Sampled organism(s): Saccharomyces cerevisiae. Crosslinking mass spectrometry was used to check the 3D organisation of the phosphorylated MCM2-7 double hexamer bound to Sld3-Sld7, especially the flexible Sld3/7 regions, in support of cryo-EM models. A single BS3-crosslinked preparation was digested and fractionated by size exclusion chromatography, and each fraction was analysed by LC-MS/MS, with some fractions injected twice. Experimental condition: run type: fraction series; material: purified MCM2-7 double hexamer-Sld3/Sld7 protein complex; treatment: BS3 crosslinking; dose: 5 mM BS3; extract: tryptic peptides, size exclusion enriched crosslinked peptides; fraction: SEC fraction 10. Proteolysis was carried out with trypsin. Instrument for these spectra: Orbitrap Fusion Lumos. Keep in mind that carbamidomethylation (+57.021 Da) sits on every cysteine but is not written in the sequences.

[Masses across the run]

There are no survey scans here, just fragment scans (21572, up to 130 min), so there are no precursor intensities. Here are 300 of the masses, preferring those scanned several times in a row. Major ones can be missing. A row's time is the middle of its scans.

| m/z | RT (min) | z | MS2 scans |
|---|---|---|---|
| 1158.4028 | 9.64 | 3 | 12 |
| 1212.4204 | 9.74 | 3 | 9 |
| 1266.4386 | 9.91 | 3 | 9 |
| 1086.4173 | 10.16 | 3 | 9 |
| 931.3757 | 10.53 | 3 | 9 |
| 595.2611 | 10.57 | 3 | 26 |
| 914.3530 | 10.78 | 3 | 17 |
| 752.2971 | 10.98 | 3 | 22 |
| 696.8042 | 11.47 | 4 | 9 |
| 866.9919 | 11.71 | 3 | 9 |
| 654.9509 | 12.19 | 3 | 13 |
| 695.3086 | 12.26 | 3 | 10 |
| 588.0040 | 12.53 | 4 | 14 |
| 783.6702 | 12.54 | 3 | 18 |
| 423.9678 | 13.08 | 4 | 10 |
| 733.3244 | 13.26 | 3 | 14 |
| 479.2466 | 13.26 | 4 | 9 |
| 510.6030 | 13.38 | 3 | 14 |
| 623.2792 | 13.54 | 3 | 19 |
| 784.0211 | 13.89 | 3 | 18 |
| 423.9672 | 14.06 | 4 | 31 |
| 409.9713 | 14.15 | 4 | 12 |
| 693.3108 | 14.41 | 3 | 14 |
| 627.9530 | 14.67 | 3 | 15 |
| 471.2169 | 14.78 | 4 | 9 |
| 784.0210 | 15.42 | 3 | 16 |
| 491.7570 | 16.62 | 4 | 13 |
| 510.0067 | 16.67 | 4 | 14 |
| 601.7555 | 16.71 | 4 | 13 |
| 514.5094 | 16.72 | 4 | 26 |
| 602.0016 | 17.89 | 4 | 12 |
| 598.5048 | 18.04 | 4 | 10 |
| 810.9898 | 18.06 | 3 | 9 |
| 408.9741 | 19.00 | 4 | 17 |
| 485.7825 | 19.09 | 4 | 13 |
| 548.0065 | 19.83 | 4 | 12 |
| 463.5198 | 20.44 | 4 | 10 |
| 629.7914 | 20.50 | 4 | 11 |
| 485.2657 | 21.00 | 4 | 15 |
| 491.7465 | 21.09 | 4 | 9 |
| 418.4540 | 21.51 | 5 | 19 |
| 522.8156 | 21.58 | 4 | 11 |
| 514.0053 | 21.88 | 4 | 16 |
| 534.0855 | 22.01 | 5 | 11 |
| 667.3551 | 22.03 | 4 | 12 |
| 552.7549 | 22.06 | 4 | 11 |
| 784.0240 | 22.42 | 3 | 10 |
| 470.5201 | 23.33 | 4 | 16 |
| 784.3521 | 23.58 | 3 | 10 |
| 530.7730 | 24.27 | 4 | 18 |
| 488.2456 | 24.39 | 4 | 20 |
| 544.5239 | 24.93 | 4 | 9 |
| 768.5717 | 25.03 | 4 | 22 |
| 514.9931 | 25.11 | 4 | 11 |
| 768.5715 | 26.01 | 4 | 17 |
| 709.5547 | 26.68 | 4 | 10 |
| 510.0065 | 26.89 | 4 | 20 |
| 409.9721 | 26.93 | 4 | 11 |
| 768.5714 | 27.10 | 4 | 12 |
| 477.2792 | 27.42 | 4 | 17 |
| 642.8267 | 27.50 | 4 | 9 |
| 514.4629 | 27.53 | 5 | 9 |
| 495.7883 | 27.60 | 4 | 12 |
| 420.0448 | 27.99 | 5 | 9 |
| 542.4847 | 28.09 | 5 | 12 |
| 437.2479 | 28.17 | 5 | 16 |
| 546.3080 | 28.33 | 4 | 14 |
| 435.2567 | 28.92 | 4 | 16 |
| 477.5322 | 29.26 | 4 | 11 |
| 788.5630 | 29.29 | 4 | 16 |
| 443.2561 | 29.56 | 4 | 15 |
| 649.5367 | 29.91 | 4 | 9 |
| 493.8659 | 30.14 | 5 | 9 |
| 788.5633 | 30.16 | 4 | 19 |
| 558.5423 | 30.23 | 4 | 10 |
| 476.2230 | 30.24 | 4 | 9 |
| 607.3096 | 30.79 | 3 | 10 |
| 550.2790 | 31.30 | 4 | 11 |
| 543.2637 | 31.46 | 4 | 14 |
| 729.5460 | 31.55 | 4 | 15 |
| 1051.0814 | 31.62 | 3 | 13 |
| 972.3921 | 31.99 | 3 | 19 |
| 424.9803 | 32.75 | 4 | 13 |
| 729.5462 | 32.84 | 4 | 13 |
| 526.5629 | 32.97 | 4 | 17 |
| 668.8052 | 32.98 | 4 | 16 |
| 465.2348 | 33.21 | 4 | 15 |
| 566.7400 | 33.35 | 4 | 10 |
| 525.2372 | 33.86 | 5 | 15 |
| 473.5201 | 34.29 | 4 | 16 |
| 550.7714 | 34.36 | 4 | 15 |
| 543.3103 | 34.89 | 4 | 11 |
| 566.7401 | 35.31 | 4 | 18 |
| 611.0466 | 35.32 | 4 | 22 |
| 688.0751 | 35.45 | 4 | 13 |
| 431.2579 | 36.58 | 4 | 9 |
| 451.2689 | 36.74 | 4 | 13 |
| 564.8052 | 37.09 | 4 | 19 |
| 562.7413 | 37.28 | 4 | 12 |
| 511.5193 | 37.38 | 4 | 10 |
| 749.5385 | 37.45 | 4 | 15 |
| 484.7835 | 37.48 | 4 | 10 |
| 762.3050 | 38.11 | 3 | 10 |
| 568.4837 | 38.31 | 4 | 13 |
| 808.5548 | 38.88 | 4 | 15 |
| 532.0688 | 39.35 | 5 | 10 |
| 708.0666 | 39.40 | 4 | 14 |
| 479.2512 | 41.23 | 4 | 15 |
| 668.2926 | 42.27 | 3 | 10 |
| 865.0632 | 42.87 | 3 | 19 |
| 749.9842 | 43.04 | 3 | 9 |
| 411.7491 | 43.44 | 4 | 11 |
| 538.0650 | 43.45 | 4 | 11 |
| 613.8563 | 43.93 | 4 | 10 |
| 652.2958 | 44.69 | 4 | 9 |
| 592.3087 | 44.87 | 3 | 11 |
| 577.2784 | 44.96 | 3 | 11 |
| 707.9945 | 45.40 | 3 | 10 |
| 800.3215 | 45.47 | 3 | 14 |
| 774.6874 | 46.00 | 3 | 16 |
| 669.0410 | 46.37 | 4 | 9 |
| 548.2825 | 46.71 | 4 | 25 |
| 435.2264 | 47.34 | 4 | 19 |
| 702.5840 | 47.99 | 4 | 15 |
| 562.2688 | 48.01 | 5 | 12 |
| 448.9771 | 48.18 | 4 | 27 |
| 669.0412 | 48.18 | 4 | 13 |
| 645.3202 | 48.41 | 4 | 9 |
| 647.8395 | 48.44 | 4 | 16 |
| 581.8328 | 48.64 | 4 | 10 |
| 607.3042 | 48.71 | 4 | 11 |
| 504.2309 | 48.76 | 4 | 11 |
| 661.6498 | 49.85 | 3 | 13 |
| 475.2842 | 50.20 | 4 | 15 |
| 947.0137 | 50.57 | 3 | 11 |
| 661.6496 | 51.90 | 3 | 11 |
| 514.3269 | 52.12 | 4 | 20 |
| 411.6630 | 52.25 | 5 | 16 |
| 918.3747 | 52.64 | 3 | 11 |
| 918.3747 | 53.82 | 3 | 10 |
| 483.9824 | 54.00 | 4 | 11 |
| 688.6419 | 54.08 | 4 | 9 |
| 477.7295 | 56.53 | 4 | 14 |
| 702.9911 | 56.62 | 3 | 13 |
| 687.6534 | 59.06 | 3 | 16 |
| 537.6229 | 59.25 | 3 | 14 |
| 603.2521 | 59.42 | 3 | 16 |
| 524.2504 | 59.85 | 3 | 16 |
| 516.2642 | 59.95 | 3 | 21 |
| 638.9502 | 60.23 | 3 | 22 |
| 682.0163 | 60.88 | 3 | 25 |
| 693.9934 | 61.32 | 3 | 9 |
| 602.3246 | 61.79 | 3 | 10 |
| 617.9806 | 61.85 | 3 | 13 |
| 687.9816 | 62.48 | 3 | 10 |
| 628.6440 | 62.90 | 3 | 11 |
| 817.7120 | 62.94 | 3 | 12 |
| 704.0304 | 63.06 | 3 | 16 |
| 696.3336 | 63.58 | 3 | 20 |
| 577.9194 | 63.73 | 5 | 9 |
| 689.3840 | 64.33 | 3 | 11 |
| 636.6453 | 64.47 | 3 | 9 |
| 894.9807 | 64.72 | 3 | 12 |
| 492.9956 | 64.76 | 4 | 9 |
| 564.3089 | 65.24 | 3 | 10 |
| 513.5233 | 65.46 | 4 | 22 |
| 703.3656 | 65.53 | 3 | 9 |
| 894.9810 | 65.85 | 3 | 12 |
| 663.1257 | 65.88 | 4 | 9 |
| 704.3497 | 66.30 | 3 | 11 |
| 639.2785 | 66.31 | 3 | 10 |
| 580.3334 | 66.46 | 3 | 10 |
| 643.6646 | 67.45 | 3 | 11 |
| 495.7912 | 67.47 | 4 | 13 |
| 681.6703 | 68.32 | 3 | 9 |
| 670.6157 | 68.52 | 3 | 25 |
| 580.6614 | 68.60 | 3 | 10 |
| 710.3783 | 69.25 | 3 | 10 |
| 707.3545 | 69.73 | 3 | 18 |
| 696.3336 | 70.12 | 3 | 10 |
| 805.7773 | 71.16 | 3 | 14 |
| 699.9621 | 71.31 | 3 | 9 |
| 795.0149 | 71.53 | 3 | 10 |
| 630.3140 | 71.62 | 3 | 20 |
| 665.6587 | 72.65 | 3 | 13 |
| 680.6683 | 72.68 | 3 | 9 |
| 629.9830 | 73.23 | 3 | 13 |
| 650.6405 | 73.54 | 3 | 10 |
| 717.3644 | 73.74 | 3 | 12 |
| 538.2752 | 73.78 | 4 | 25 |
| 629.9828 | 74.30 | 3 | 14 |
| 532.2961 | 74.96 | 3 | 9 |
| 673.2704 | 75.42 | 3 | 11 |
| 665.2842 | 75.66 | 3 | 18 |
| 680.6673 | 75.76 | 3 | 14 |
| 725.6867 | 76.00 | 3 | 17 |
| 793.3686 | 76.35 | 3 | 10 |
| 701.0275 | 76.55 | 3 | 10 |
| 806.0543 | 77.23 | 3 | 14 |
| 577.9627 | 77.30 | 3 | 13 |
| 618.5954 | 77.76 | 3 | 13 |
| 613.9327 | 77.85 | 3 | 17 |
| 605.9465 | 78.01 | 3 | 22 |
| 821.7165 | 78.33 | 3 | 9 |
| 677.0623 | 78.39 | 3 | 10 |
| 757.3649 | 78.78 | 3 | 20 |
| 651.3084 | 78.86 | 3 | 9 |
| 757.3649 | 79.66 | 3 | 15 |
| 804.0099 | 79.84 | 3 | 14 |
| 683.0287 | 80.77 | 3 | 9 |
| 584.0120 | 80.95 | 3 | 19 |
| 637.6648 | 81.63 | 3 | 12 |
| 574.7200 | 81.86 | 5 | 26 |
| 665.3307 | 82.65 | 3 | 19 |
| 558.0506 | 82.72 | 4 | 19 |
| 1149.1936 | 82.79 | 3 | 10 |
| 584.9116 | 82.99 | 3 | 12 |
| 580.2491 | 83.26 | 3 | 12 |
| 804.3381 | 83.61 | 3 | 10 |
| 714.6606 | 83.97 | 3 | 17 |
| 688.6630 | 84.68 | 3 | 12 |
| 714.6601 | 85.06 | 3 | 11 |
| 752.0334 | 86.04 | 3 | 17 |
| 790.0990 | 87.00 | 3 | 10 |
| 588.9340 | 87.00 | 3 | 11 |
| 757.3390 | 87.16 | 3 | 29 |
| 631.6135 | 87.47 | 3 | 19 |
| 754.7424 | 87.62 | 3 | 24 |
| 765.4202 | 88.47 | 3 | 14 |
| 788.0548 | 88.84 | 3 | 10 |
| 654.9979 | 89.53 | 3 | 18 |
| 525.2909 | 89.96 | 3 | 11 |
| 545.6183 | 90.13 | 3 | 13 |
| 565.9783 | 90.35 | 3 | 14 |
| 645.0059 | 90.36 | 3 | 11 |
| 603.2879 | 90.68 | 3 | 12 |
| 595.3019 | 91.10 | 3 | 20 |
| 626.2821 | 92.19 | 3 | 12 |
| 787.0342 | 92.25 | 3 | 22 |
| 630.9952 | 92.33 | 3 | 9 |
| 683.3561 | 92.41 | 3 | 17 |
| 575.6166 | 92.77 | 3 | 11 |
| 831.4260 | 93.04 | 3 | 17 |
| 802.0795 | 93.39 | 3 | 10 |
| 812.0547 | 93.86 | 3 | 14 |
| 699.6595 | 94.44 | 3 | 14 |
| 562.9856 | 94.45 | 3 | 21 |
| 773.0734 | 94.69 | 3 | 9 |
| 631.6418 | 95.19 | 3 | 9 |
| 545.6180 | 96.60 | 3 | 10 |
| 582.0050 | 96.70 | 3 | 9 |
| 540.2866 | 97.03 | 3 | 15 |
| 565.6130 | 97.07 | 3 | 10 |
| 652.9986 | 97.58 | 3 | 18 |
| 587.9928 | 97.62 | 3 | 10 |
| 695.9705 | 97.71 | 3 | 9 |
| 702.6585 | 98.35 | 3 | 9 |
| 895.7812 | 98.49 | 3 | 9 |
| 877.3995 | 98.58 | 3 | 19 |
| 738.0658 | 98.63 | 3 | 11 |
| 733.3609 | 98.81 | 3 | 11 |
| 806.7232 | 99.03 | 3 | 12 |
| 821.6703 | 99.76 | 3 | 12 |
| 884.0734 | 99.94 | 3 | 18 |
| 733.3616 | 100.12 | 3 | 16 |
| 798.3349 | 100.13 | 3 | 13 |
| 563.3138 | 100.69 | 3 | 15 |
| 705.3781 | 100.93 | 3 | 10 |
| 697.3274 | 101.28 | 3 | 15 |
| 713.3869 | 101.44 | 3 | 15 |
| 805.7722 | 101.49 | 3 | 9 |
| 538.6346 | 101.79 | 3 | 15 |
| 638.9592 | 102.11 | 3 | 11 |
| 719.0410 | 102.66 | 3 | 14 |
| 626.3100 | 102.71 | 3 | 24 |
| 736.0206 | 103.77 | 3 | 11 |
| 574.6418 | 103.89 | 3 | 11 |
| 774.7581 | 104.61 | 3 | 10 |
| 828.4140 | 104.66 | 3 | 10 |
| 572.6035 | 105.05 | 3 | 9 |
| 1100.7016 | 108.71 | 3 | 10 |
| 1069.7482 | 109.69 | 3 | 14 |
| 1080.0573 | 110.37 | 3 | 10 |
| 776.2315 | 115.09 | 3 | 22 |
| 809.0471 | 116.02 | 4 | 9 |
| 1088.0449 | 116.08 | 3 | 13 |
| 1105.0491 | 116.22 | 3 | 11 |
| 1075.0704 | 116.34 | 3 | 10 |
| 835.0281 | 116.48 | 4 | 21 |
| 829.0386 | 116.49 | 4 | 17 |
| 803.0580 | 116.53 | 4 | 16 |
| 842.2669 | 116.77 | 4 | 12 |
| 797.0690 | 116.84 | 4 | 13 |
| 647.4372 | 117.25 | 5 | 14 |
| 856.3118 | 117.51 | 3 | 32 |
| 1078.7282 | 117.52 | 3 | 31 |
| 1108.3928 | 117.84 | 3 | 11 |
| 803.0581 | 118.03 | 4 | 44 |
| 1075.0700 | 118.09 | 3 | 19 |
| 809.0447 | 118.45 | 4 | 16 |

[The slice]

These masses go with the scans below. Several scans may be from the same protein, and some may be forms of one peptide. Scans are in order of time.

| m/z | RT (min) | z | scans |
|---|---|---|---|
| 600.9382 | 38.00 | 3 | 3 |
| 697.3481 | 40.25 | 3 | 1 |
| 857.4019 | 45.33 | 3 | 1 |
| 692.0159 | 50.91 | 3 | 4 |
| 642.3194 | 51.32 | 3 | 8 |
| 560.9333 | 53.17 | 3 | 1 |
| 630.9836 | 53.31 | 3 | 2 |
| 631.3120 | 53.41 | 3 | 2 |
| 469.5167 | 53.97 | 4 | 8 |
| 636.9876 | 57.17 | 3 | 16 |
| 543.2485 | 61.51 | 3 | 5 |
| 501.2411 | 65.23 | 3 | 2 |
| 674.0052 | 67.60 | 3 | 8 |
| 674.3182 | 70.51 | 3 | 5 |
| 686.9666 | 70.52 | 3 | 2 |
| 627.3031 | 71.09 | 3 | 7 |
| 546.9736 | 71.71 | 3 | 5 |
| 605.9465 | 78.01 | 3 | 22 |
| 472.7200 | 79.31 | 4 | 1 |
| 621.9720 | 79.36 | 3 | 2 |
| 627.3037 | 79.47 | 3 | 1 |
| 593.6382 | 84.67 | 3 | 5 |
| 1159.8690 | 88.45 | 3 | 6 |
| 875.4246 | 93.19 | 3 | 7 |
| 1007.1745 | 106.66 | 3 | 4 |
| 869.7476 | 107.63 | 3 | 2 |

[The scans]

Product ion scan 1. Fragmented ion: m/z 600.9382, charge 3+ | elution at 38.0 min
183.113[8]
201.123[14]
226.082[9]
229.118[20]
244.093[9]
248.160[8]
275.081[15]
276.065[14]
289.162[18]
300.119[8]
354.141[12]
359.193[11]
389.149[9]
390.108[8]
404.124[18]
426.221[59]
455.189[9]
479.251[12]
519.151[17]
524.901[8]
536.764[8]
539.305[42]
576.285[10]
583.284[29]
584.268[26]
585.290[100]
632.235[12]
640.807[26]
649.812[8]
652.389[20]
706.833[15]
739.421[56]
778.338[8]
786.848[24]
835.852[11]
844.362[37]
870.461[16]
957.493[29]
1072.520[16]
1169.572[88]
Peptide candidates:
1. IDCNEPN(+0.98)SMSLIHNR (0.99)
Protein: DNA replication licensing factor MCM4 (MCM4, P30665)
Peak labels: {"y10^2": 585.29, "y10": 1169.57, "y3": 426.22, "y6": 739.42, "y4": 539.31, "y14^2": 844.36, "y8": 957.49, "y11-H2O^2": 640.81, "y13^2": 786.85, "y5": 652.39, "b2": 229.12, "y2": 289.16, "internal-CNE": 404.12, "internal-DCNE": 519.15, "y9": 1072.52, "y7": 870.46, "y12^2": 706.83, "internal-CN": 275.08, "a2": 201.12, "internal-DC": 276.07, "b5": 632.24, "y8^2": 479.25, "y14-NH3^2": 835.85, "y10-H2O^2": 576.29, "internal-NE-H2O": 226.08, "internal-NE": 244.09, "b3": 389.15, "internal-DCN": 390.11, "y11^2": 649.81, "internal-PN(+0.98)S": 300.12, "y13^3": 524.90, "y9^2": 536.76, "y13-NH3^2": 778.34}

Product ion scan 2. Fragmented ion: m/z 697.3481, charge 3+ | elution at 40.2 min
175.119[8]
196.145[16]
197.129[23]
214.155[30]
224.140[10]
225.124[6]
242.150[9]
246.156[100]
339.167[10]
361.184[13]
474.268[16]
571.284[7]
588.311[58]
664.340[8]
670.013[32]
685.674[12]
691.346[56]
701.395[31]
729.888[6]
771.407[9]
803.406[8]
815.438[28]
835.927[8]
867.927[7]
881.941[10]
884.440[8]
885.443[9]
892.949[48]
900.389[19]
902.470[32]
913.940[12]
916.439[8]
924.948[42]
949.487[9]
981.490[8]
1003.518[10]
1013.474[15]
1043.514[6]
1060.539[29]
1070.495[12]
Peptide candidates:
1. QLNEM(+15.99)RELGTSNLNLDAR (0.99)
Protein: DNA replication licensing factor MCM4 (MCM4, P30665)
Peak labels: {"y2": 246.16, "y5": 588.31, "parent-H2O^3": 691.35, "y16-CH4SO^2": 892.95, "y16^2": 924.95, "y8": 902.47, "y6": 701.40, "a2": 214.16, "y10": 1060.54, "y7": 815.44, "b7-NH3": 900.39, "y4": 474.27, "b8-NH3": 1013.47, "y3": 361.18, "b16-H2O^2": 913.94, "b9-NH3": 1070.50, "b2-H2O": 224.14, "b3-NH3": 339.17, "y9": 1003.52, "y17-CH4SO^2": 949.49, "b2": 242.15, "y14-CH4SO^2": 771.41, "y8-NH3": 885.44, "y17^2": 981.49, "y14^2": 803.41, "y1": 175.12, "y16-NH3^2": 916.44, "y15-CH4SO^2": 835.93, "y15^2": 867.93, "y5-NH3": 571.28, "y10-NH3": 1043.51, "b2-NH3": 225.12, "y13^2": 729.89}

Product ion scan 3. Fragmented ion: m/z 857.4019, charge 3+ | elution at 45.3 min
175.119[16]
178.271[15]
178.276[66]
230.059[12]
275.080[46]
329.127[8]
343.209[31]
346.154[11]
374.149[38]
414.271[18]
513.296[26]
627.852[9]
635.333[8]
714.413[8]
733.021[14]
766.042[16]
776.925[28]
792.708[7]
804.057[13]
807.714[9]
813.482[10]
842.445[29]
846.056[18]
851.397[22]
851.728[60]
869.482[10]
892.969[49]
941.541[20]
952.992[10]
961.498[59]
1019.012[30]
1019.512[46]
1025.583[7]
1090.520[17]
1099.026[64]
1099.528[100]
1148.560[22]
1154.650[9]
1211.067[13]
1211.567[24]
Peptide candidates:
1. CNVCDHTMAVEIDRGVIQEPAR (0.99)
Protein: DNA replication licensing factor MCM4 (MCM4, P30665)
Peak labels: {"y19^2+i": 1099.53, "y19^2": 1099.03, "parent-NH3^3": 851.73, "y17^2": 961.50, "y16^2": 892.97, "b2": 275.08, "y18^2+i": 1019.51, "b3": 374.15, "y3": 343.21, "y18^2": 1019.01, "y15^2": 842.45, "y14^2": 776.93, "y9^2": 513.30, "parent-H2O^3": 851.40, "y20^2": 1148.56, "y19-NH3^2": 1090.52, "y20^3": 766.04, "y1": 175.12, "y19^3": 733.02, "y21^3": 804.06, "a3": 346.15, "y8": 869.48, "y17-NH3^2": 952.99, "y9": 1025.58}

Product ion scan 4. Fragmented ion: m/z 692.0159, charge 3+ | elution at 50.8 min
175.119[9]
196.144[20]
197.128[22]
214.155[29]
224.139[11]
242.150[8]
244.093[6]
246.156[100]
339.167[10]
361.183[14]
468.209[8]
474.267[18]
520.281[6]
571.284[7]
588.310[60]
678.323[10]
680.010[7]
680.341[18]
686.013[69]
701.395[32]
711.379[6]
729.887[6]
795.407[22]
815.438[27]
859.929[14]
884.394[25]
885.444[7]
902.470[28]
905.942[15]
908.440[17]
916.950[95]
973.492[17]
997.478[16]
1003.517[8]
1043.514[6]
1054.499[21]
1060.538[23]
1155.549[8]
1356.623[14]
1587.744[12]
Against scan 2, this peptide measures about 16.00 Da lighter. Recurring here: that scan's y4, y5, y6, y7, y8, y9, y10 and y13^2. Shifted by that mass, divided by the ion's charge: scan 2's y14^2 to 795.41, y15^2 to 859.93, y16^2 to 916.95, y17^2 to 973.49.
Peptide candidates:
1. QLNEMRELGTSNLNLDAR (0.99)
Protein: DNA replication licensing factor MCM4 (MCM4, P30665)
Peak labels: {"y2": 246.16, "y16^2": 916.95, "parent-H2O^3": 686.01, "y5": 588.31, "y6": 701.40, "a2": 214.16, "y8": 902.47, "y7": 815.44, "b7-NH3": 884.39, "y10": 1060.54, "y14^2": 795.41, "b9-NH3": 1054.50, "y4": 474.27, "y17^2": 973.49, "y16-NH3^2": 908.44, "b8-NH3": 997.48, "b16-H2O^2": 905.94, "y3": 361.18, "b12-NH3": 1356.62, "y15^2": 859.93, "b2-H2O": 224.14, "b3-NH3": 339.17, "b12-H2O^2": 678.32, "y1": 175.12, "y9": 1003.52, "b4-NH3": 468.21, "b2": 242.15, "b10-NH3": 1155.55, "y5-NH3": 571.28, "y8-NH3": 885.44, "y10-NH3": 1043.51, "y13^2": 729.89, "internal-NE": 244.09}

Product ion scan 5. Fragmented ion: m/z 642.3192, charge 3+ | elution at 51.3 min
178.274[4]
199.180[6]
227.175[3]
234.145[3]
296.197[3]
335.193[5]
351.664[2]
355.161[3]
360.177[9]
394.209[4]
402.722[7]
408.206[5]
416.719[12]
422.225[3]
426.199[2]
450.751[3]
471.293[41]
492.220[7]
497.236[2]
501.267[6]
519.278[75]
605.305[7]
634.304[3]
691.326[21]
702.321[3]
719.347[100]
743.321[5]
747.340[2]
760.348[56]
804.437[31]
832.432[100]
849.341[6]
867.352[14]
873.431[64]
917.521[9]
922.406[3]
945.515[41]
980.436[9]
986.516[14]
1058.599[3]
Peptide candidates: no reliable match

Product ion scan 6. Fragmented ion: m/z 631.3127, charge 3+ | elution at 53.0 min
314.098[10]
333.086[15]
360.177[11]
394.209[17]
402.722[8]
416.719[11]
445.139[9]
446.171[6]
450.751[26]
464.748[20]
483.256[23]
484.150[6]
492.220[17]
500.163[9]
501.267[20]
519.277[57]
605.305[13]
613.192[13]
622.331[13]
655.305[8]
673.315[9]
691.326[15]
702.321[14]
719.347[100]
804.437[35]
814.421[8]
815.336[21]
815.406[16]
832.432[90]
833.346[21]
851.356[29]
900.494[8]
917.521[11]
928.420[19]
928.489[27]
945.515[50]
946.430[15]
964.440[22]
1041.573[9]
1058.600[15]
Peptide candidates: unknown

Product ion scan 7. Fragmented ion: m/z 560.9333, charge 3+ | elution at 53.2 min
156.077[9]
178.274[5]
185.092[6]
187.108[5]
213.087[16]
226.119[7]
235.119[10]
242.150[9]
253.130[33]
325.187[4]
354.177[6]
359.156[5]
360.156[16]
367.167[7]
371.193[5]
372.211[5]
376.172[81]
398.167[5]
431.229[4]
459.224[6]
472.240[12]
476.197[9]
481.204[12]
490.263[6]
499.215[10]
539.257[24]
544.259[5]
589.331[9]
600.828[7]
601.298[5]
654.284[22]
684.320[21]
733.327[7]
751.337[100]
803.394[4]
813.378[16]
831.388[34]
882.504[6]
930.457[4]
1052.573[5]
Peptide candidates:
1. LQETPDFVPDGQTPH (0.99)
Protein: DNA replication licensing factor MCM4 (MCM4, P30665)
Peak labels: {"y7": 751.34, "y7^2": 376.17, "b7": 831.39, "y2": 253.13, "y5": 539.26, "y6": 654.28, "b6": 684.32, "b7-H2O": 813.38, "internal-PDF": 360.16, "internal-PD": 213.09, "b4": 472.24, "y2-H2O": 235.12, "internal-PDGQT": 499.22, "b2": 242.15, "y1": 156.08, "y7-H2O^2": 367.17, "y7-H2O": 733.33, "y3": 354.18, "internal-PDFV": 459.22, "internal-PD-CO": 185.09, "internal-PDGQ": 398.17, "internal-QET": 359.16, "b3": 371.19, "b8": 930.46, "a7": 803.39}

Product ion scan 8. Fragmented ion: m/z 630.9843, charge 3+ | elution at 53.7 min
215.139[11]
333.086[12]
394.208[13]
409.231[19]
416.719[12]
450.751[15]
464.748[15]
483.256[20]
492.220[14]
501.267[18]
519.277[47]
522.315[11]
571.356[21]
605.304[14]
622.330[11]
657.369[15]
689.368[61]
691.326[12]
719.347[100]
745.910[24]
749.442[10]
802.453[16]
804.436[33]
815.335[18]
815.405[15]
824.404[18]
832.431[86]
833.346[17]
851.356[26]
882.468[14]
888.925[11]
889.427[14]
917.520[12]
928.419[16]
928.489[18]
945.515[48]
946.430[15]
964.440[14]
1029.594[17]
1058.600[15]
Peptide candidates: no confident match

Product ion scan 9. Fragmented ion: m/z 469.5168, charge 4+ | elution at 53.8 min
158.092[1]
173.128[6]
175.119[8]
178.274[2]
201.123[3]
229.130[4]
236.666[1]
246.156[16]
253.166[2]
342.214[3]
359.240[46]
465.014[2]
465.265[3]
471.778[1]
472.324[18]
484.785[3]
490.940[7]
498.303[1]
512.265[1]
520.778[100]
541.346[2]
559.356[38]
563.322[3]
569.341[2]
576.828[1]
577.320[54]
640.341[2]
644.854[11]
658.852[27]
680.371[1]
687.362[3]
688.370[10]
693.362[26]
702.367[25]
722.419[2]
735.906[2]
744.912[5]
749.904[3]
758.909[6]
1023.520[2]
Peptide candidates:
1. IREVAAREDLYSLLAR (0.99)
Protein: DNA replication licensing factor MCM4 (MCM4, P30665)
Peak labels: {"b9^2": 520.78, "b10^2": 577.32, "y3": 359.24, "y5": 559.36, "b11^2": 658.85, "b12-H2O^2": 693.36, "b12^2": 702.37, "y4": 472.32, "y2": 246.16, "y11-H2O^2": 644.85, "y1": 175.12, "internal-SL-CO": 173.13, "b13^2": 758.91, "y2-NH3": 229.13, "b13-H2O^2": 749.90, "internal-SL": 201.12, "parent-NH3^4": 465.27, "y3-NH3": 342.21, "y5-H2O": 541.35, "y6": 722.42, "parent-H2O^4": 465.01, "b5": 569.34, "b9-NH3": 1023.52, "b2-NH3": 253.17, "y12-H2O^2": 680.37, "y1-NH3": 158.09, "b9-NH3^2": 512.27, "b4": 498.30, "y4^2": 236.67}

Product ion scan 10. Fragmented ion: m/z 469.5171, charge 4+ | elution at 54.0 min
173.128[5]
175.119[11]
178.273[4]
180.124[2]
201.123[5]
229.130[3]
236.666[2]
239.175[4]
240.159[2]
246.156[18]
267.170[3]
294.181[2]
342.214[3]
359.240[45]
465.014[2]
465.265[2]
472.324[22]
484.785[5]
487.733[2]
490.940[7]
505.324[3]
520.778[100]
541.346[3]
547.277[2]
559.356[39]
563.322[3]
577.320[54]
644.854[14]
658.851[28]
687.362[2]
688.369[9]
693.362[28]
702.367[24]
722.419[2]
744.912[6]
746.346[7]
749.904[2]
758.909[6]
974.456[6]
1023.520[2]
The same precursor as scan 9 and at about the same time. Shared peaks include that scan's b13^2, y1, y2, y3, y4, y4^2, y5 and y6.
Peptide candidates:
1. IREVAAREDLYSLLAR (0.90)
Protein: DNA replication licensing factor MCM4 (MCM4, P30665)
Peak labels: {"b9^2": 520.78, "b10^2": 577.32, "y3": 359.24, "y5": 559.36, "b12-H2O^2": 693.36, "b11^2": 658.85, "b12^2": 702.37, "y4": 472.32, "y2": 246.16, "y11-H2O^2": 644.85, "y1": 175.12, "b13^2": 758.91, "internal-SL": 201.12, "internal-SL-CO": 173.13, "y2-NH3": 229.13, "y3-NH3": 342.21, "y5-H2O": 541.35, "b13-H2O^2": 749.90, "parent-NH3^4": 465.27, "y6": 722.42, "parent-H2O^4": 465.01, "y3^2": 180.12, "b9-NH3": 1023.52, "y4^2": 236.67}

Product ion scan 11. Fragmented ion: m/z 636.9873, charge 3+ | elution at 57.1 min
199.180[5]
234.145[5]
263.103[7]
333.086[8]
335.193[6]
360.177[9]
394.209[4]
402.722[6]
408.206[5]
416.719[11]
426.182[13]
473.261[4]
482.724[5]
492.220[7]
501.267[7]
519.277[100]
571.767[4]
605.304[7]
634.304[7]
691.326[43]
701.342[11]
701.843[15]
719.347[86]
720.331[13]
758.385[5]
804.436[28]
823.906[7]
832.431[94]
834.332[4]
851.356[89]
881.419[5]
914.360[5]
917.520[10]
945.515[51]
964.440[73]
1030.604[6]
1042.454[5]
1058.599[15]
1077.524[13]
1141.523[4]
Peptide candidates:
1. YRGDINILLCGDPSTSK (0.99)
Protein: DNA replication licensing factor MCM4 (MCM4, P30665)
Peak labels: {"y5": 519.28, "b7": 832.43, "y8": 851.36, "b6": 719.35, "y9": 964.44, "b8": 945.52, "y7": 691.33, "a7": 804.44, "b9": 1058.60, "y8^2": 426.18, "y10": 1077.52, "b7^2": 416.72, "b6-H2O": 701.34, "a8": 917.52, "b6^2": 360.18, "internal-CGD": 333.09, "y5-H2O": 501.27, "b4": 492.22, "b5": 605.30, "y6": 634.30, "a9": 1030.60, "y3": 335.19, "y9^2": 482.72, "b7-NH3^2": 408.21, "y2": 234.15, "b8^2": 473.26, "y8-NH3": 834.33}

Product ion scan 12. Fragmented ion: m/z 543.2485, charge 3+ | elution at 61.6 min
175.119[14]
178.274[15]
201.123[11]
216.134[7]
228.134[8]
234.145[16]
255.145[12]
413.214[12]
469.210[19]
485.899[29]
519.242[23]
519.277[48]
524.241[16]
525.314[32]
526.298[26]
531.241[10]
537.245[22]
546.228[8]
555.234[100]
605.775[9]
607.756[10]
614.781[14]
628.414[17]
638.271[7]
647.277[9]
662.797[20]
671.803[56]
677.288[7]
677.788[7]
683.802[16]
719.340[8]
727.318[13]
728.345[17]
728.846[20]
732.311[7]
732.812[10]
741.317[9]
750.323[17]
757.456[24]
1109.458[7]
Peptide candidates:
1. GDINILLCGDPSTSK with a calcium ion in place of two protons (+37.947 Da) (unlocalised) (0.40)
Protein: DNA replication licensing factor MCM4 (MCM4, P30665), if the peptide is right
Peak labels: {"y12^2": 671.80, "y5": 519.28, "y13^3": 485.90, "parent-H2O^3": 537.25, "y12-H2O^2": 662.80, "y13^2+i": 728.85, "y13^2": 728.35, "y14^3": 524.24, "y2": 234.15, "y11^2": 614.78, "y11-H2O^2": 605.78, "y13-H2O^2": 719.34, "y2-H2O": 216.13, "b10": 1109.46}

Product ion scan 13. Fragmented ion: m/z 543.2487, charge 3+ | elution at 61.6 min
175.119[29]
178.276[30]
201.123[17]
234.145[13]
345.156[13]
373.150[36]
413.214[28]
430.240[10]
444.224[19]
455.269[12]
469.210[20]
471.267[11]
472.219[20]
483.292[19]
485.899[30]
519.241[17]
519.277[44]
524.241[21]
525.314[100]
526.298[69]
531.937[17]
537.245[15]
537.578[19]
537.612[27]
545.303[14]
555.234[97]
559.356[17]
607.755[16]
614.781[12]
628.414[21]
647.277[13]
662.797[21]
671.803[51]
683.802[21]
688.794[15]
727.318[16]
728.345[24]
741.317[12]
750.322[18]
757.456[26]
Peptide candidates:
1. GDINILLCGDPSTSK with a calcium ion in place of two protons (+37.947 Da); the site is not settled (0.40)
Protein: DNA replication licensing factor MCM4 (MCM4, P30665), if the peptide is right
Peak labels: {"y12^2": 671.80, "y5": 519.28, "y13^3": 485.90, "y13^2": 728.35, "y14^3": 524.24, "y12-H2O^2": 662.80, "parent-NH3^3": 537.58, "parent-H2O^3": 537.25, "y2": 234.15, "y11^2": 614.78}

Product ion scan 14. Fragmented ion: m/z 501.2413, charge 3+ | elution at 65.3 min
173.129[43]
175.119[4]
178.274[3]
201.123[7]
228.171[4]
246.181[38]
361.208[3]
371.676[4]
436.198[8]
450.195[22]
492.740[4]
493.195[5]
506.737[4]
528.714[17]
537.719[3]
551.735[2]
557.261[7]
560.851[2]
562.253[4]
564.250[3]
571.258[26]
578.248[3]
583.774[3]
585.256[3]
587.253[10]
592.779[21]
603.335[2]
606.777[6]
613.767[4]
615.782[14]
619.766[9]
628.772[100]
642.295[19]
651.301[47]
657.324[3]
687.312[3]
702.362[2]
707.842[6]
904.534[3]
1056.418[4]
Peptide candidates:
1. SIAPSIYELEDVK + a calcium ion in place of two protons (+37.947 Da) (site open) (0.90)
Protein: DNA replication licensing factor MCM4 (MCM4, P30665)
Peak labels: {"y11^2": 651.30, "a2": 173.13, "y2": 246.18, "y11-H2O^2": 642.30, "y10^2": 615.78, "b2": 201.12, "y10-H2O^2": 606.78, "y12^2": 707.84, "y2-H2O": 228.17, "y3": 361.21, "y5": 603.34}

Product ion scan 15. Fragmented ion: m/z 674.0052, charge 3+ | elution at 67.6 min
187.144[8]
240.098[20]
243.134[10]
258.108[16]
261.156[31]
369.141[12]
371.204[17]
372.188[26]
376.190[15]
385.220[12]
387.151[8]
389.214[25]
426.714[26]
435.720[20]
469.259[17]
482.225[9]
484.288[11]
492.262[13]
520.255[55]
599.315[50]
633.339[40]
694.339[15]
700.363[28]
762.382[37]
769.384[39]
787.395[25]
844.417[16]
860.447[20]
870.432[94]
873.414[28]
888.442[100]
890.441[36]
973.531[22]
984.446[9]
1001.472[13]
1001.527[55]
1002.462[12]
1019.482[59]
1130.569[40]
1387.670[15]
Peptide candidates:
1. RLDVDTSTIEQELMQNK (0.99)
Protein: DNA replication licensing factor MCM4 (MCM4, P30665)
Peak labels: {"b8": 888.44, "b8-H2O": 870.43, "y8": 1019.48, "y4": 520.26, "b9": 1001.53, "b5": 599.32, "y5": 633.34, "b10": 1130.57, "b7-H2O": 769.38, "y6": 762.38, "y7": 890.44, "y2": 261.16, "y7-NH3": 873.41, "b6": 700.36, "y3-NH3": 372.19, "b7": 787.40, "y3": 389.21, "a9": 973.53, "internal-EQ-H2O": 240.10, "b8-H2O^2": 435.72, "a8": 860.45, "y3-H2O": 371.20, "internal-EQ": 258.11, "b12^2": 694.34, "b12": 1387.67, "y8-H2O": 1001.47, "b9-H2O^2": 492.26, "internal-EQE-H2O": 369.14, "y8-NH3": 1002.46, "b3": 385.22, "b4": 484.29, "internal-IE": 243.13, "internal-EQE": 387.15}

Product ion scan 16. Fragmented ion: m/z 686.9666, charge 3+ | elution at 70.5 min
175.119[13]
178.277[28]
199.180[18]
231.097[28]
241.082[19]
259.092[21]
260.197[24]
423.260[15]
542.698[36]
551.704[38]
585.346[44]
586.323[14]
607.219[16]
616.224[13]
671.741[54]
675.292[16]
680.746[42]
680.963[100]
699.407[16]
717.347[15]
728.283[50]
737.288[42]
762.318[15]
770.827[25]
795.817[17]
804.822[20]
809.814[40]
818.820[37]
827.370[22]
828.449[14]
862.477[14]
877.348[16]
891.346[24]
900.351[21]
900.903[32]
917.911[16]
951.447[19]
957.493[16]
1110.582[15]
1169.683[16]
Peptide candidates:
1. EEFINNTTDEELYYIK, carrying a calcium ion in place of two protons (+37.947 Da) at an undetermined site (0.90)
Protein: DNA replication licensing factor MCM4 (MCM4, P30665)
Peak labels: {"parent-H2O^3": 680.96, "y14^2": 900.90, "a2": 231.10, "y12^2": 770.83, "y2": 260.20, "y13^2": 827.37, "b2": 259.09, "b2-H2O": 241.08, "y5": 699.41, "y7": 957.49, "y3": 423.26, "y12-NH3^2": 762.32, "y6": 828.45, "y4": 586.32}

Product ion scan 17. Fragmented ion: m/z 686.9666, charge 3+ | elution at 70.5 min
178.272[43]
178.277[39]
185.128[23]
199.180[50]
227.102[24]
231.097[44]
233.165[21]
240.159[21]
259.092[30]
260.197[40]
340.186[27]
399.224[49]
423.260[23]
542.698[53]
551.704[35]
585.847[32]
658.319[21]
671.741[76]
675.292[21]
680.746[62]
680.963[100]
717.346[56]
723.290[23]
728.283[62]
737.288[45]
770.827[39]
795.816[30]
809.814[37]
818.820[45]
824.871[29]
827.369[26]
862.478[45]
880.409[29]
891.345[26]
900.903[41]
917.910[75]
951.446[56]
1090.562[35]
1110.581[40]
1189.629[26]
Peptide candidates:
1. EEFINNTTDEELYYIK, carrying a calcium ion in place of two protons (+37.947 Da) at an undetermined site (0.40)
Protein: DNA replication licensing factor MCM4 (MCM4, P30665), if the peptide is right
Peak labels: {"parent-H2O^3": 680.96, "a2": 231.10, "y14^2": 900.90, "y2": 260.20, "y12^2": 770.83, "b2": 259.09, "y13^2": 827.37, "y3": 423.26}

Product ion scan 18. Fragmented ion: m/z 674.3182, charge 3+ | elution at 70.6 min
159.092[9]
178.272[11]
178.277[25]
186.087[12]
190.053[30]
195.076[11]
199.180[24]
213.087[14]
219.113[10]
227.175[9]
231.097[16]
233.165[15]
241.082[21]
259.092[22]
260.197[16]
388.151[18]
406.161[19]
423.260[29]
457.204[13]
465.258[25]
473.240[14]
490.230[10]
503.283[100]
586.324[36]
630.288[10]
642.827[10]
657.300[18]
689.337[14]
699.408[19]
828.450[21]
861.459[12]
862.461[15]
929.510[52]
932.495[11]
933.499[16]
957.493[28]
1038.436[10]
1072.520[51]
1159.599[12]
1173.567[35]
Against scan 16, the neutral mass is about 37.95 Da lighter. Shared peaks include that scan's b2, y2, y3, y4, y5, y6 and y7.
Peptide candidates:
1. EEFINNTTDEELYYIK (0.99)
Protein: DNA replication licensing factor MCM4 (MCM4, P30665)
Peak labels: {"y8": 1072.52, "y4": 586.32, "y9": 1173.57, "y3": 423.26, "y7": 957.49, "b2": 259.09, "b2-H2O": 241.08, "y6": 828.45, "b3": 406.16, "y5": 699.41, "b3-H2O": 388.15, "y2": 260.20, "a2": 231.10}

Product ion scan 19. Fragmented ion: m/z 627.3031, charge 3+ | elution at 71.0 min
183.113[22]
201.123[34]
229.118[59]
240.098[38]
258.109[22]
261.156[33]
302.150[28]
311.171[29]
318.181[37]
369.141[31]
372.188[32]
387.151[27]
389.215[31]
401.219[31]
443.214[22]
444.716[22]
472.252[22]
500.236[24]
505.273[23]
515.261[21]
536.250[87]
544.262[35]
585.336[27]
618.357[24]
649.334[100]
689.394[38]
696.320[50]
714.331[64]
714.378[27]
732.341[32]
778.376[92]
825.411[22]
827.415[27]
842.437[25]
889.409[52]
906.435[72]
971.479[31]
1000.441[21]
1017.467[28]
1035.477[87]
Peptide candidates:
1. LDVDTSTIEQELM(+15.99)QNK (0.99)
Protein: DNA replication licensing factor MCM4 (MCM4, P30665)
Peak labels: {"y5": 649.33, "y6": 778.38, "y8": 1035.48, "y4": 536.25, "y7": 906.44, "b7-H2O": 714.33, "b2": 229.12, "y7-NH3": 889.41, "internal-EQ-H2O": 240.10, "b5": 544.26, "a2": 201.12, "y2": 261.16, "y3-NH3": 372.19, "b7": 732.34, "internal-EQE-H2O": 369.14, "y3": 389.22, "y8-CH4SO": 971.48, "y8-H2O": 1017.47, "b8-H2O": 827.42, "y5-CH4SO": 585.34, "internal-EQE": 387.15, "y6-CH4SO": 714.38, "y7-CH4SO": 842.44, "internal-IEQE": 500.24, "y4-CH4SO": 472.25, "y7-H2O^2": 444.72, "internal-EQ": 258.11, "b4": 443.21}

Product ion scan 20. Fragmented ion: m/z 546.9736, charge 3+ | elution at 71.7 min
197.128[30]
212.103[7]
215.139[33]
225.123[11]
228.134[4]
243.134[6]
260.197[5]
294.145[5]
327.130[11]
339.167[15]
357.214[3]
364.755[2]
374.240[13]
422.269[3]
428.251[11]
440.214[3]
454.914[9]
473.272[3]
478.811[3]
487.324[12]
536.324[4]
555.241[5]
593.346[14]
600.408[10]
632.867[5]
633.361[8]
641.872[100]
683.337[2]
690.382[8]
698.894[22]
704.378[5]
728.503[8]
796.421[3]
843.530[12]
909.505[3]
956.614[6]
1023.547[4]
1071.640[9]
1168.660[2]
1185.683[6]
Peptide candidates:
1. ELNPNDIDKLINLK (0.99)
Protein: DNA replication licensing factor MCM4 (MCM4, P30665)
Peak labels: {"y11^2": 641.87, "a2": 215.14, "y12^2": 698.89, "b3-H2O": 339.17, "y10^2": 593.35, "y3": 374.24, "y7": 843.53, "y4": 487.32, "y11^3": 428.25, "internal-PND": 327.13, "b2-H2O": 225.12, "y5": 600.41, "y9": 1071.64, "y12-NH3^2": 690.38, "y11-NH3^2": 633.36, "y6": 728.50, "internal-NP": 212.10, "y10": 1185.68, "y8": 956.61, "b2": 243.13, "internal-PNDID": 555.24, "y2": 260.20, "y11-H2O^2": 632.87, "y9^2": 536.32, "internal-LN": 228.13, "y3-NH3": 357.21, "internal-PNDI": 440.21, "y8^2": 478.81, "y7^2": 422.27, "internal-PNDIDK": 683.34, "y10-NH3": 1168.66, "y6^2": 364.76}

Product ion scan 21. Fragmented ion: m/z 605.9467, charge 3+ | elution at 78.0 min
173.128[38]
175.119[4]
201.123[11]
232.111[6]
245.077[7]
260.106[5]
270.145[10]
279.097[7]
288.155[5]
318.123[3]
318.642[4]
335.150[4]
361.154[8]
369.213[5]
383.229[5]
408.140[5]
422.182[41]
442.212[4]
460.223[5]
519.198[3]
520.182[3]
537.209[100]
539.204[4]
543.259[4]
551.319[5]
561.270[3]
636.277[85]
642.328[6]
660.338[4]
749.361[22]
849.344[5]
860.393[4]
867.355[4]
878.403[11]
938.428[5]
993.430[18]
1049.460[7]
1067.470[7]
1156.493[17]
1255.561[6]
Peptide candidates:
1. SISLCVYDELVDSCR (0.99)
Protein: DNA replication licensing factor MCM4 (MCM4, P30665)
Peak labels: {"y4": 537.21, "y5": 636.28, "y3": 422.18, "a2": 173.13, "y6": 749.36, "y8": 993.43, "y9": 1156.49, "b2": 201.12, "y7": 878.40, "b3-H2O": 270.15, "internal-SLC": 361.15, "internal-DE": 245.08, "internal-YD": 279.10, "b9": 1067.47, "b9-H2O": 1049.46, "y10": 1255.56, "internal-CV-CO": 232.11, "b6-H2O": 642.33, "internal-CV": 260.11, "internal-YDE": 408.14, "b3": 288.16, "b4-H2O": 383.23, "internal-SLCV": 460.22, "b8": 938.43, "y7-H2O": 860.39, "b5-H2O": 543.26, "b6": 660.34, "y1": 175.12, "y5^2": 318.64, "y2": 335.15, "b5": 561.27, "y2-NH3": 318.12, "y4-NH3": 520.18, "y4-H2O": 519.20}

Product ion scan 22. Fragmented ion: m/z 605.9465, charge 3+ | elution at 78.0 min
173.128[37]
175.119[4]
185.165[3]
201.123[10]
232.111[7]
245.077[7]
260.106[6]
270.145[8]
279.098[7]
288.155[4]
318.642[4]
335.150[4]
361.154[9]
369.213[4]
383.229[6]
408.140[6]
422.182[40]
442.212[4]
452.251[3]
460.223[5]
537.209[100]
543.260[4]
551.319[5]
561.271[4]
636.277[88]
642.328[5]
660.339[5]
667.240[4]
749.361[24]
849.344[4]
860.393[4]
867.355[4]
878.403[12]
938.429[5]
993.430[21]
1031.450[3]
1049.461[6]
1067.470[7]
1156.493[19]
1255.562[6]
The same precursor as scan 21 and at about the same time. Shared peaks include scan 21's y4, y5, y5^2, y6, y7, y8, y9 and y10.
Peptide candidates:
1. SISLCVYDELVDSCR (0.99)
Protein: DNA replication licensing factor MCM4 (MCM4, P30665)
Peak labels: {"y4": 537.21, "y5": 636.28, "y3": 422.18, "a2": 173.13, "y6": 749.36, "y8": 993.43, "y9": 1156.49, "y7": 878.40, "b2": 201.12, "internal-SLC": 361.15, "b3-H2O": 270.15, "b9": 1067.47, "internal-YD": 279.10, "internal-CV-CO": 232.11, "internal-DE": 245.08, "y10": 1255.56, "b9-H2O": 1049.46, "b4-H2O": 383.23, "internal-YDE": 408.14, "internal-CV": 260.11, "internal-SLCV": 460.22, "b6-H2O": 642.33, "b6": 660.34, "b8": 938.43, "y1": 175.12, "b5-H2O": 543.26, "b3": 288.16, "y5^2": 318.64, "b5": 561.27, "y2": 335.15, "y7-H2O": 860.39}

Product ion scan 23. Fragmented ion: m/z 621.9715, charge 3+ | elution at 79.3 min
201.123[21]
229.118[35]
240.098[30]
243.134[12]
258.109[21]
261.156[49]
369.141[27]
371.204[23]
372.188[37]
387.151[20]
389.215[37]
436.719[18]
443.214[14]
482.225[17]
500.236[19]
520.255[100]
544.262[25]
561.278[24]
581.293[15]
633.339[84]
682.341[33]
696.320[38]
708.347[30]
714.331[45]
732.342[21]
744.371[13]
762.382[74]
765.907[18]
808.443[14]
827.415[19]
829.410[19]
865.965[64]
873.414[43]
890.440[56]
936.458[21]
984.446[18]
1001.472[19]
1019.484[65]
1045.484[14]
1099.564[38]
Compared with scan 19, the neutral mass is about 15.99 Da lighter. The peaks in common include that scan's b2, b4, b5, b7, y2 and y3. Moved by the same mass: that scan's y4 to 520.26, y5 to 633.34, y6 to 762.38, y7 to 890.44, y8 to 1019.48.
Peptide candidates:
1. LDVDTSTIEQELMQNK (0.99)
Protein: DNA replication licensing factor MCM4 (MCM4, P30665)
Peak labels: {"y4": 520.26, "y5": 633.34, "y6": 762.38, "y8": 1019.48, "y7": 890.44, "y2": 261.16, "b7-H2O": 714.33, "y7-NH3": 873.41, "y3-NH3": 372.19, "y3": 389.22, "b2": 229.12, "internal-EQ-H2O": 240.10, "internal-EQE-H2O": 369.14, "b5": 544.26, "y3-H2O": 371.20, "a2": 201.12, "b7": 732.34, "internal-EQ": 258.11, "internal-EQE": 387.15, "internal-IEQE": 500.24, "y8-H2O": 1001.47, "b8-H2O": 827.42, "y7-H2O^2": 436.72, "b4": 443.21, "y6-H2O": 744.37, "internal-IE": 243.13}

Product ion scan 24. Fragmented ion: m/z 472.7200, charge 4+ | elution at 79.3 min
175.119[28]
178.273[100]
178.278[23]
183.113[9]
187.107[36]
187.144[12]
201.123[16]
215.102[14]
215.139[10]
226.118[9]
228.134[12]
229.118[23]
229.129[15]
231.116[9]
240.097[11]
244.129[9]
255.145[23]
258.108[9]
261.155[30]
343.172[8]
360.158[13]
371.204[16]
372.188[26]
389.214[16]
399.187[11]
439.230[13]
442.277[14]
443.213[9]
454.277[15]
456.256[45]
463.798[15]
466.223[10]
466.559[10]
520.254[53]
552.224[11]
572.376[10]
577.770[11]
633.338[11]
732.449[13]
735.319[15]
Peptide candidates:
1. LDVDTSTIEQELMQNK with an aluminium ion in place of three protons (+23.958 Da); the site is not settled (0.40)
Protein: DNA replication licensing factor MCM4 (MCM4, P30665), if the peptide is right
Peak labels: {"y4": 520.25, "y2": 261.16, "y3-NH3": 372.19, "b2": 229.12, "y3": 389.21, "y3-H2O": 371.20, "a2": 201.12, "y5": 633.34, "y2-NH3": 244.13, "b4": 443.21}

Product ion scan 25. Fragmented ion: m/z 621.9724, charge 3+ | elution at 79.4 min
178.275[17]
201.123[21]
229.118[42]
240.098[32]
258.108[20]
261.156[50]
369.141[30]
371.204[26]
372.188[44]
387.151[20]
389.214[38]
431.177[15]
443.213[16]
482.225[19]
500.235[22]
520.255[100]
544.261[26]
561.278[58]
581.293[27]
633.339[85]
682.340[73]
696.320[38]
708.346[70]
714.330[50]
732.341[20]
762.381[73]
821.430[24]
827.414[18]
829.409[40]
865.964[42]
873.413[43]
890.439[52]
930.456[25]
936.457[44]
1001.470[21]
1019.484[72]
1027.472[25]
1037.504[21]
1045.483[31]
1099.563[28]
Same precursor as scan 23 and at about the same time. The peaks in common include that scan's b7, y2, y3, y4, y5, y6, y7 and y8.
Peptide candidates:
1. LDVDTSTIEQELMQNK (0.99)
Protein: DNA replication licensing factor MCM4 (MCM4, P30665)
Peak labels: {"y4": 520.26, "y5": 633.34, "y6": 762.38, "y8": 1019.48, "y7": 890.44, "y2": 261.16, "b7-H2O": 714.33, "y3-NH3": 372.19, "y7-NH3": 873.41, "b2": 229.12, "y3": 389.21, "internal-EQ-H2O": 240.10, "internal-EQE-H2O": 369.14, "y3-H2O": 371.20, "b5": 544.26, "internal-IEQE": 500.24, "y8-H2O": 1001.47, "a2": 201.12, "b7": 732.34, "internal-EQE": 387.15, "internal-EQ": 258.11, "b8-H2O": 827.41, "b4": 443.21, "internal-DVDT": 431.18}

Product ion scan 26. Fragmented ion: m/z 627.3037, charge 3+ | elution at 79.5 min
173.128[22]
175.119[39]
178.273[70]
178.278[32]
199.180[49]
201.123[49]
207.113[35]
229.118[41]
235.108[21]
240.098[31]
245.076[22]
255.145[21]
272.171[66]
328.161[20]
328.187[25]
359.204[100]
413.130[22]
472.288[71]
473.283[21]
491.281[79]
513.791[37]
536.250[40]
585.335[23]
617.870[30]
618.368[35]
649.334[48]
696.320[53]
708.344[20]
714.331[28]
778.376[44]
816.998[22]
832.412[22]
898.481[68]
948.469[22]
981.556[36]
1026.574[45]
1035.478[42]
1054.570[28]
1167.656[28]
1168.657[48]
The same precursor as scan 19, but 8 min later. The peaks in common include that scan's b2, y4, y5, y6 and y8.
Peptide candidates:
1. LDVDTSTIEQELM(+15.99)QNK (0.90)
Protein: DNA replication licensing factor MCM4 (MCM4, P30665)
Peak labels: {"a2": 201.12, "y5": 649.33, "y6": 778.38, "y8": 1035.48, "b2": 229.12, "y4": 536.25, "b7-H2O": 714.33, "b3": 328.19, "y5-CH4SO": 585.34}

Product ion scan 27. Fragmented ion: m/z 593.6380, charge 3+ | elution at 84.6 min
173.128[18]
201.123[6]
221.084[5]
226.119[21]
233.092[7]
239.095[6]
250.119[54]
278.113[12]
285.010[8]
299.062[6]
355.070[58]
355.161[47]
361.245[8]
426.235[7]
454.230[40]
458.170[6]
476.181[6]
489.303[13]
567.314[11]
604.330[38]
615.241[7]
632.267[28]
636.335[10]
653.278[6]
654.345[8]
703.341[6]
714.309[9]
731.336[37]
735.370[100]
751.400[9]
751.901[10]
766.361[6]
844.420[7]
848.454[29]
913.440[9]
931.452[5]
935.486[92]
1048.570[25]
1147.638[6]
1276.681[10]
Peptide candidates:
1. NYPQEVISIMDQTIK (0.99)
Protein: DNA replication licensing factor MCM4 (MCM4, P30665)
Peak labels: {"y6": 735.37, "y8": 935.49, "a2": 250.12, "internal-PQE": 355.16, "internal-PQEV": 454.23, "y5": 604.33, "b6": 731.34, "y7": 848.45, "b5": 632.27, "y9": 1048.57, "internal-PQ": 226.12, "internal-IS-CO": 173.13, "y4": 489.30, "b2": 278.11, "internal-PQEVI": 567.31, "y11": 1276.68, "y13^2+i": 751.90, "y13^2": 751.40, "b6-NH3": 714.31, "b8-H2O": 913.44, "y3": 361.25, "internal-PQEVIS": 654.35, "b5-NH3": 615.24, "b7": 844.42, "a6": 703.34, "internal-IS": 201.12, "y10": 1147.64, "internal-MDQT": 476.18, "b8": 931.45}

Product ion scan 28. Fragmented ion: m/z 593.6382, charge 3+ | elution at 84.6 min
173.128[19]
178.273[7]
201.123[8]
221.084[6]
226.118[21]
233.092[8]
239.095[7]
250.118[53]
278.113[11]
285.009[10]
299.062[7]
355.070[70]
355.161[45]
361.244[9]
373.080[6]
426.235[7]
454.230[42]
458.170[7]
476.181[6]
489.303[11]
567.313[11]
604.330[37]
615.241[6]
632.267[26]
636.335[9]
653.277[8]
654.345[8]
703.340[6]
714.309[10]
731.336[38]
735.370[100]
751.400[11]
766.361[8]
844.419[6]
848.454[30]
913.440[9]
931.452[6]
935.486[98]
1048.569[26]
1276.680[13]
The same precursor as scan 27 and at about the same time. Shared peaks include that scan's y4, y5, y6, y7, y8, y9, y11 and y13^2.
Peptide candidates:
1. NYPQEVISIMDQTIK (0.99)
Protein: DNA replication licensing factor MCM4 (MCM4, P30665)
Peak labels: {"y6": 735.37, "y8": 935.49, "a2": 250.12, "internal-PQE": 355.16, "internal-PQEV": 454.23, "b6": 731.34, "y5": 604.33, "y7": 848.45, "y9": 1048.57, "b5": 632.27, "internal-PQ": 226.12, "internal-IS-CO": 173.13, "y11": 1276.68, "internal-PQEVI": 567.31, "y4": 489.30, "y13^2": 751.40, "b2": 278.11, "b6-NH3": 714.31, "y3": 361.24, "b8-H2O": 913.44, "internal-PQEVIS": 654.35, "internal-IS": 201.12, "b5-NH3": 615.24, "internal-MDQT": 476.18, "a6": 703.34, "b7": 844.42, "b8": 931.45}

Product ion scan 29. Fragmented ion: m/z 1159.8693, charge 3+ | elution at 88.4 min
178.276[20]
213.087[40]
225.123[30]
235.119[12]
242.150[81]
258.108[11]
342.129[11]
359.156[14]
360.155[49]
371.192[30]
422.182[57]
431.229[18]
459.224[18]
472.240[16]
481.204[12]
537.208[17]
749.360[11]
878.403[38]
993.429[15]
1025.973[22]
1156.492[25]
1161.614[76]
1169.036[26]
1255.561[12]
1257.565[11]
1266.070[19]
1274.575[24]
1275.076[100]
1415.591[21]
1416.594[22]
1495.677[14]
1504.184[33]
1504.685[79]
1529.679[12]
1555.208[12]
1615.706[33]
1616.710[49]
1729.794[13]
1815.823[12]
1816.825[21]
Compared with scan 21, this peptide measures about 1661.77 Da heavier. Shared peaks include scan 21's y3, y4, y6, y7, y8, y9 and y10.
Peptide candidates:
1. LQETPDFVPDGQTPHSISLCVYDELVDSCR (0.90)
Protein: DNA replication licensing factor MCM4 (MCM4, P30665)
Peak labels: {"b2": 242.15, "y3": 422.18, "y13+i": 1616.71, "internal-PDF": 360.16, "y7": 878.40, "y13": 1615.71, "b2-NH3": 225.12, "b3": 371.19, "y9": 1156.49, "y22^2": 1274.58, "y11+i": 1416.59, "y15+i": 1816.83, "y11": 1415.59, "y22-NH3^2": 1266.07, "internal-PDFV": 459.22, "y4": 537.21, "b4": 472.24, "y8": 993.43, "internal-QET": 359.16, "y10": 1255.56, "y15": 1815.82, "y6": 749.36}

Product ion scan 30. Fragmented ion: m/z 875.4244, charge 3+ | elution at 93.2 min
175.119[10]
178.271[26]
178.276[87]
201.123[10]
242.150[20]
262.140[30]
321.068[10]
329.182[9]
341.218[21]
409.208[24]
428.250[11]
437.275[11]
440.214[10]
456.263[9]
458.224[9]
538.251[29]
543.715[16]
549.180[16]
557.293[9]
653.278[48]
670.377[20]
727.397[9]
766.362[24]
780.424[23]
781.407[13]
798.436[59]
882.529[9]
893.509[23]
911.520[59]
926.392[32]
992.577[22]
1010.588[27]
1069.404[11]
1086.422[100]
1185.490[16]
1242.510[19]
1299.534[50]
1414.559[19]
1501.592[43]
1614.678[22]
Peptide candidates:
1. QLVLESGALVLSDGGVCCIDEFDK (0.99)
Protein: DNA replication licensing factor MCM4 (MCM4, P30665)
Peak labels: {"y8": 1086.42, "b8": 798.44, "b9": 911.52, "y11": 1299.53, "y5": 653.28, "y13": 1501.59, "y7": 926.39, "y2": 262.14, "y4": 538.25, "b10": 1010.59, "y3": 409.21, "y6": 766.36, "b8-H2O": 780.42, "b9-H2O": 893.51, "y14": 1614.68, "b10-H2O": 992.58, "b3": 341.22, "b6": 670.38, "b2": 242.15, "y12": 1414.56, "y10": 1242.51, "y8^2": 543.72, "internal-CCID": 549.18, "y9": 1185.49, "b8-NH3": 781.41, "y8-NH3": 1069.40, "b4-NH3": 437.28, "internal-CC": 321.07, "internal-LS": 201.12, "internal-SGAL": 329.18, "b7": 727.40}

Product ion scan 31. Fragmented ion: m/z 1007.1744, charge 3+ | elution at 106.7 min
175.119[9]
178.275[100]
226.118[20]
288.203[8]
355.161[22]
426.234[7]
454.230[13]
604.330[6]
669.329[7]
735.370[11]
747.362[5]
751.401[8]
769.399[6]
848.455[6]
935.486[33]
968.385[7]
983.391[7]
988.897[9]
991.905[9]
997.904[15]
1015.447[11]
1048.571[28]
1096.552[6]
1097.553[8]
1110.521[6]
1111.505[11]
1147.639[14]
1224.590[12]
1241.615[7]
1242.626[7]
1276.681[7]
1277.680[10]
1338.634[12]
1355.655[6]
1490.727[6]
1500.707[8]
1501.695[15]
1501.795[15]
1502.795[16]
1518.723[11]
Against scan 28, this peptide measures about 1240.61 Da heavier. Shared peaks include scan 28's y5, y6, y7, y8, y9, y11 and y13^2. Moved by the same mass: that scan's b2 to 1518.72 (b12 here).
Peptide candidates:
1. QTEDLYHQLLNYPQEVISIMDQTIK (0.90)
Protein: DNA replication licensing factor MCM4 (MCM4, P30665)
Peak labels: {"y8": 935.49, "y9": 1048.57, "internal-PQE": 355.16, "internal-PQ": 226.12, "y13+i": 1502.80, "y13": 1501.80, "b12-NH3": 1501.70, "y10": 1147.64, "internal-PQEV": 454.23, "b11-NH3": 1338.63, "b10-NH3": 1224.59, "b8": 1015.45, "b9-NH3": 1111.51, "b12": 1518.72, "y6": 735.37, "y11+i": 1277.68, "y13^2": 751.40, "b12-H2O": 1500.71, "b10+i": 1242.63, "y11": 1276.68, "b10": 1241.62, "b11-H2O^2": 669.33, "y7": 848.46, "y5": 604.33, "b11": 1355.66, "b9-H2O": 1110.52, "a12": 1490.73}

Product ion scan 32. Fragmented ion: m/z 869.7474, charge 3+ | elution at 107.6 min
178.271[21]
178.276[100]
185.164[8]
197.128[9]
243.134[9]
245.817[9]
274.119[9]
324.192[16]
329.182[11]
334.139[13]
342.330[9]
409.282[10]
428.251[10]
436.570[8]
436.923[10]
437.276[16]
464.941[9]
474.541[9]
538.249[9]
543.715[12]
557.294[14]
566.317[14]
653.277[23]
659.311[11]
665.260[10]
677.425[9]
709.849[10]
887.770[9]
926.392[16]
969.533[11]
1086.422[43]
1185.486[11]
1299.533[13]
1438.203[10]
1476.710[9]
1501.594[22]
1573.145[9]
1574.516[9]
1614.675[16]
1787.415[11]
Compared with scan 30, this peptide measures about 17.03 Da lighter. The peaks in common include that scan's y5, y7, y8, y8^2, y9, y11, y13 and y14. Moved by the same mass: that scan's b3 to 324.19.
Peptide candidates:
1. (-17.03)-QLVLESGALVLSDGGVCCIDEFDK (0.90)
Protein: DNA replication licensing factor MCM4 (MCM4, P30665)
Peak labels: {"y8": 1086.42, "y5": 653.28, "y13": 1501.59, "b3": 324.19, "b4": 437.28, "y7": 926.39, "y14": 1614.68, "b5": 566.32, "y11": 1299.53, "y8^2": 543.72, "y9": 1185.49, "internal-SGAL": 329.18, "a4": 409.28, "a2": 197.13, "y4": 538.25}

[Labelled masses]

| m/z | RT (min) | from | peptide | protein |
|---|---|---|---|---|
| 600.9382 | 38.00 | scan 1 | IDCNEPN(+0.98)SMSLIHNR | MCM4 |
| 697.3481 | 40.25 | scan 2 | QLNEM(+15.99)RELGTSNLNLDAR | MCM4 |
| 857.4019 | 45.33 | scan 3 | CNVCDHTMAVEIDRGVIQEPAR | MCM4 |
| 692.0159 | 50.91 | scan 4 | QLNEMRELGTSNLNLDAR | MCM4 |
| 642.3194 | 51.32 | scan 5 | unassigned | - |
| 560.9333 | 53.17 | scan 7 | LQETPDFVPDGQTPH | MCM4 |
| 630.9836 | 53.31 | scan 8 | unassigned | - |
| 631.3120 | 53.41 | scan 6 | unassigned | - |
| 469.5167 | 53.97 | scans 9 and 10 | IREVAAREDLYSLLAR | MCM4 |
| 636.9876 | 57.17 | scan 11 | YRGDINILLCGDPSTSK | MCM4 |
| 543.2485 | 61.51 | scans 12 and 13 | GDINILLCGDPSTSK + a calcium ion in place of two protons (+37.947 Da) (site open) (only a guess) | MCM4, if the peptide is right |
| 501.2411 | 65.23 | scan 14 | SIAPSIYELEDVK with a calcium ion in place of two protons (+37.947 Da); the site is not settled | MCM4 |
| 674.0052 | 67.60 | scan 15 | RLDVDTSTIEQELMQNK | MCM4 |
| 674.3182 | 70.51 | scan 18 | EEFINNTTDEELYYIK | MCM4 |
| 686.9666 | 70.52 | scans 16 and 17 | EEFINNTTDEELYYIK, carrying a calcium ion in place of two protons (+37.947 Da) at an undetermined site | MCM4 |
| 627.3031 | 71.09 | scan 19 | LDVDTSTIEQELM(+15.99)QNK | MCM4 |
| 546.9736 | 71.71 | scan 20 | ELNPNDIDKLINLK | MCM4 |
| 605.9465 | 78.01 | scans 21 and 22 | SISLCVYDELVDSCR | MCM4 |
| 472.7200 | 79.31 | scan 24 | LDVDTSTIEQELMQNK with an aluminium ion in place of three protons (+23.958 Da) (unlocalised) (only a guess) | MCM4, if the peptide is right |
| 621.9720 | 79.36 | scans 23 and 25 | LDVDTSTIEQELMQNK | MCM4 |
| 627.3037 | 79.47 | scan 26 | LDVDTSTIEQELM(+15.99)QNK | MCM4 |
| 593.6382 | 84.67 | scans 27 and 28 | NYPQEVISIMDQTIK | MCM4 |
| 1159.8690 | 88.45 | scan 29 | LQETPDFVPDGQTPHSISLCVYDELVDSCR | MCM4 |
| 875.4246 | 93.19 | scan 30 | QLVLESGALVLSDGGVCCIDEFDK | MCM4 |
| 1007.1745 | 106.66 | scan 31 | QTEDLYHQLLNYPQEVISIMDQTIK | MCM4 |
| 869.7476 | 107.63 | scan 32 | (-17.03)-QLVLESGALVLSDGGVCCIDEFDK | MCM4 |

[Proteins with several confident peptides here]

- Scans 1, 2, 3, 4, 7, 9, 10, 11, 14, 15, 16, 18, 19, 20, 21, 22, 23, 25, 26, 27, 28, 29, 30, 31 and 32: 16 peptides of DNA replication licensing factor MCM4 (MCM4, P30665). These scans cover residues 213-246, 253-277, 316-329, 349-370, 374-388, 399-428, 473-489, 509-537, 558-574 and 613-636 of its 933 residues. Scans 12, 13, 17 and 24 may belong here too.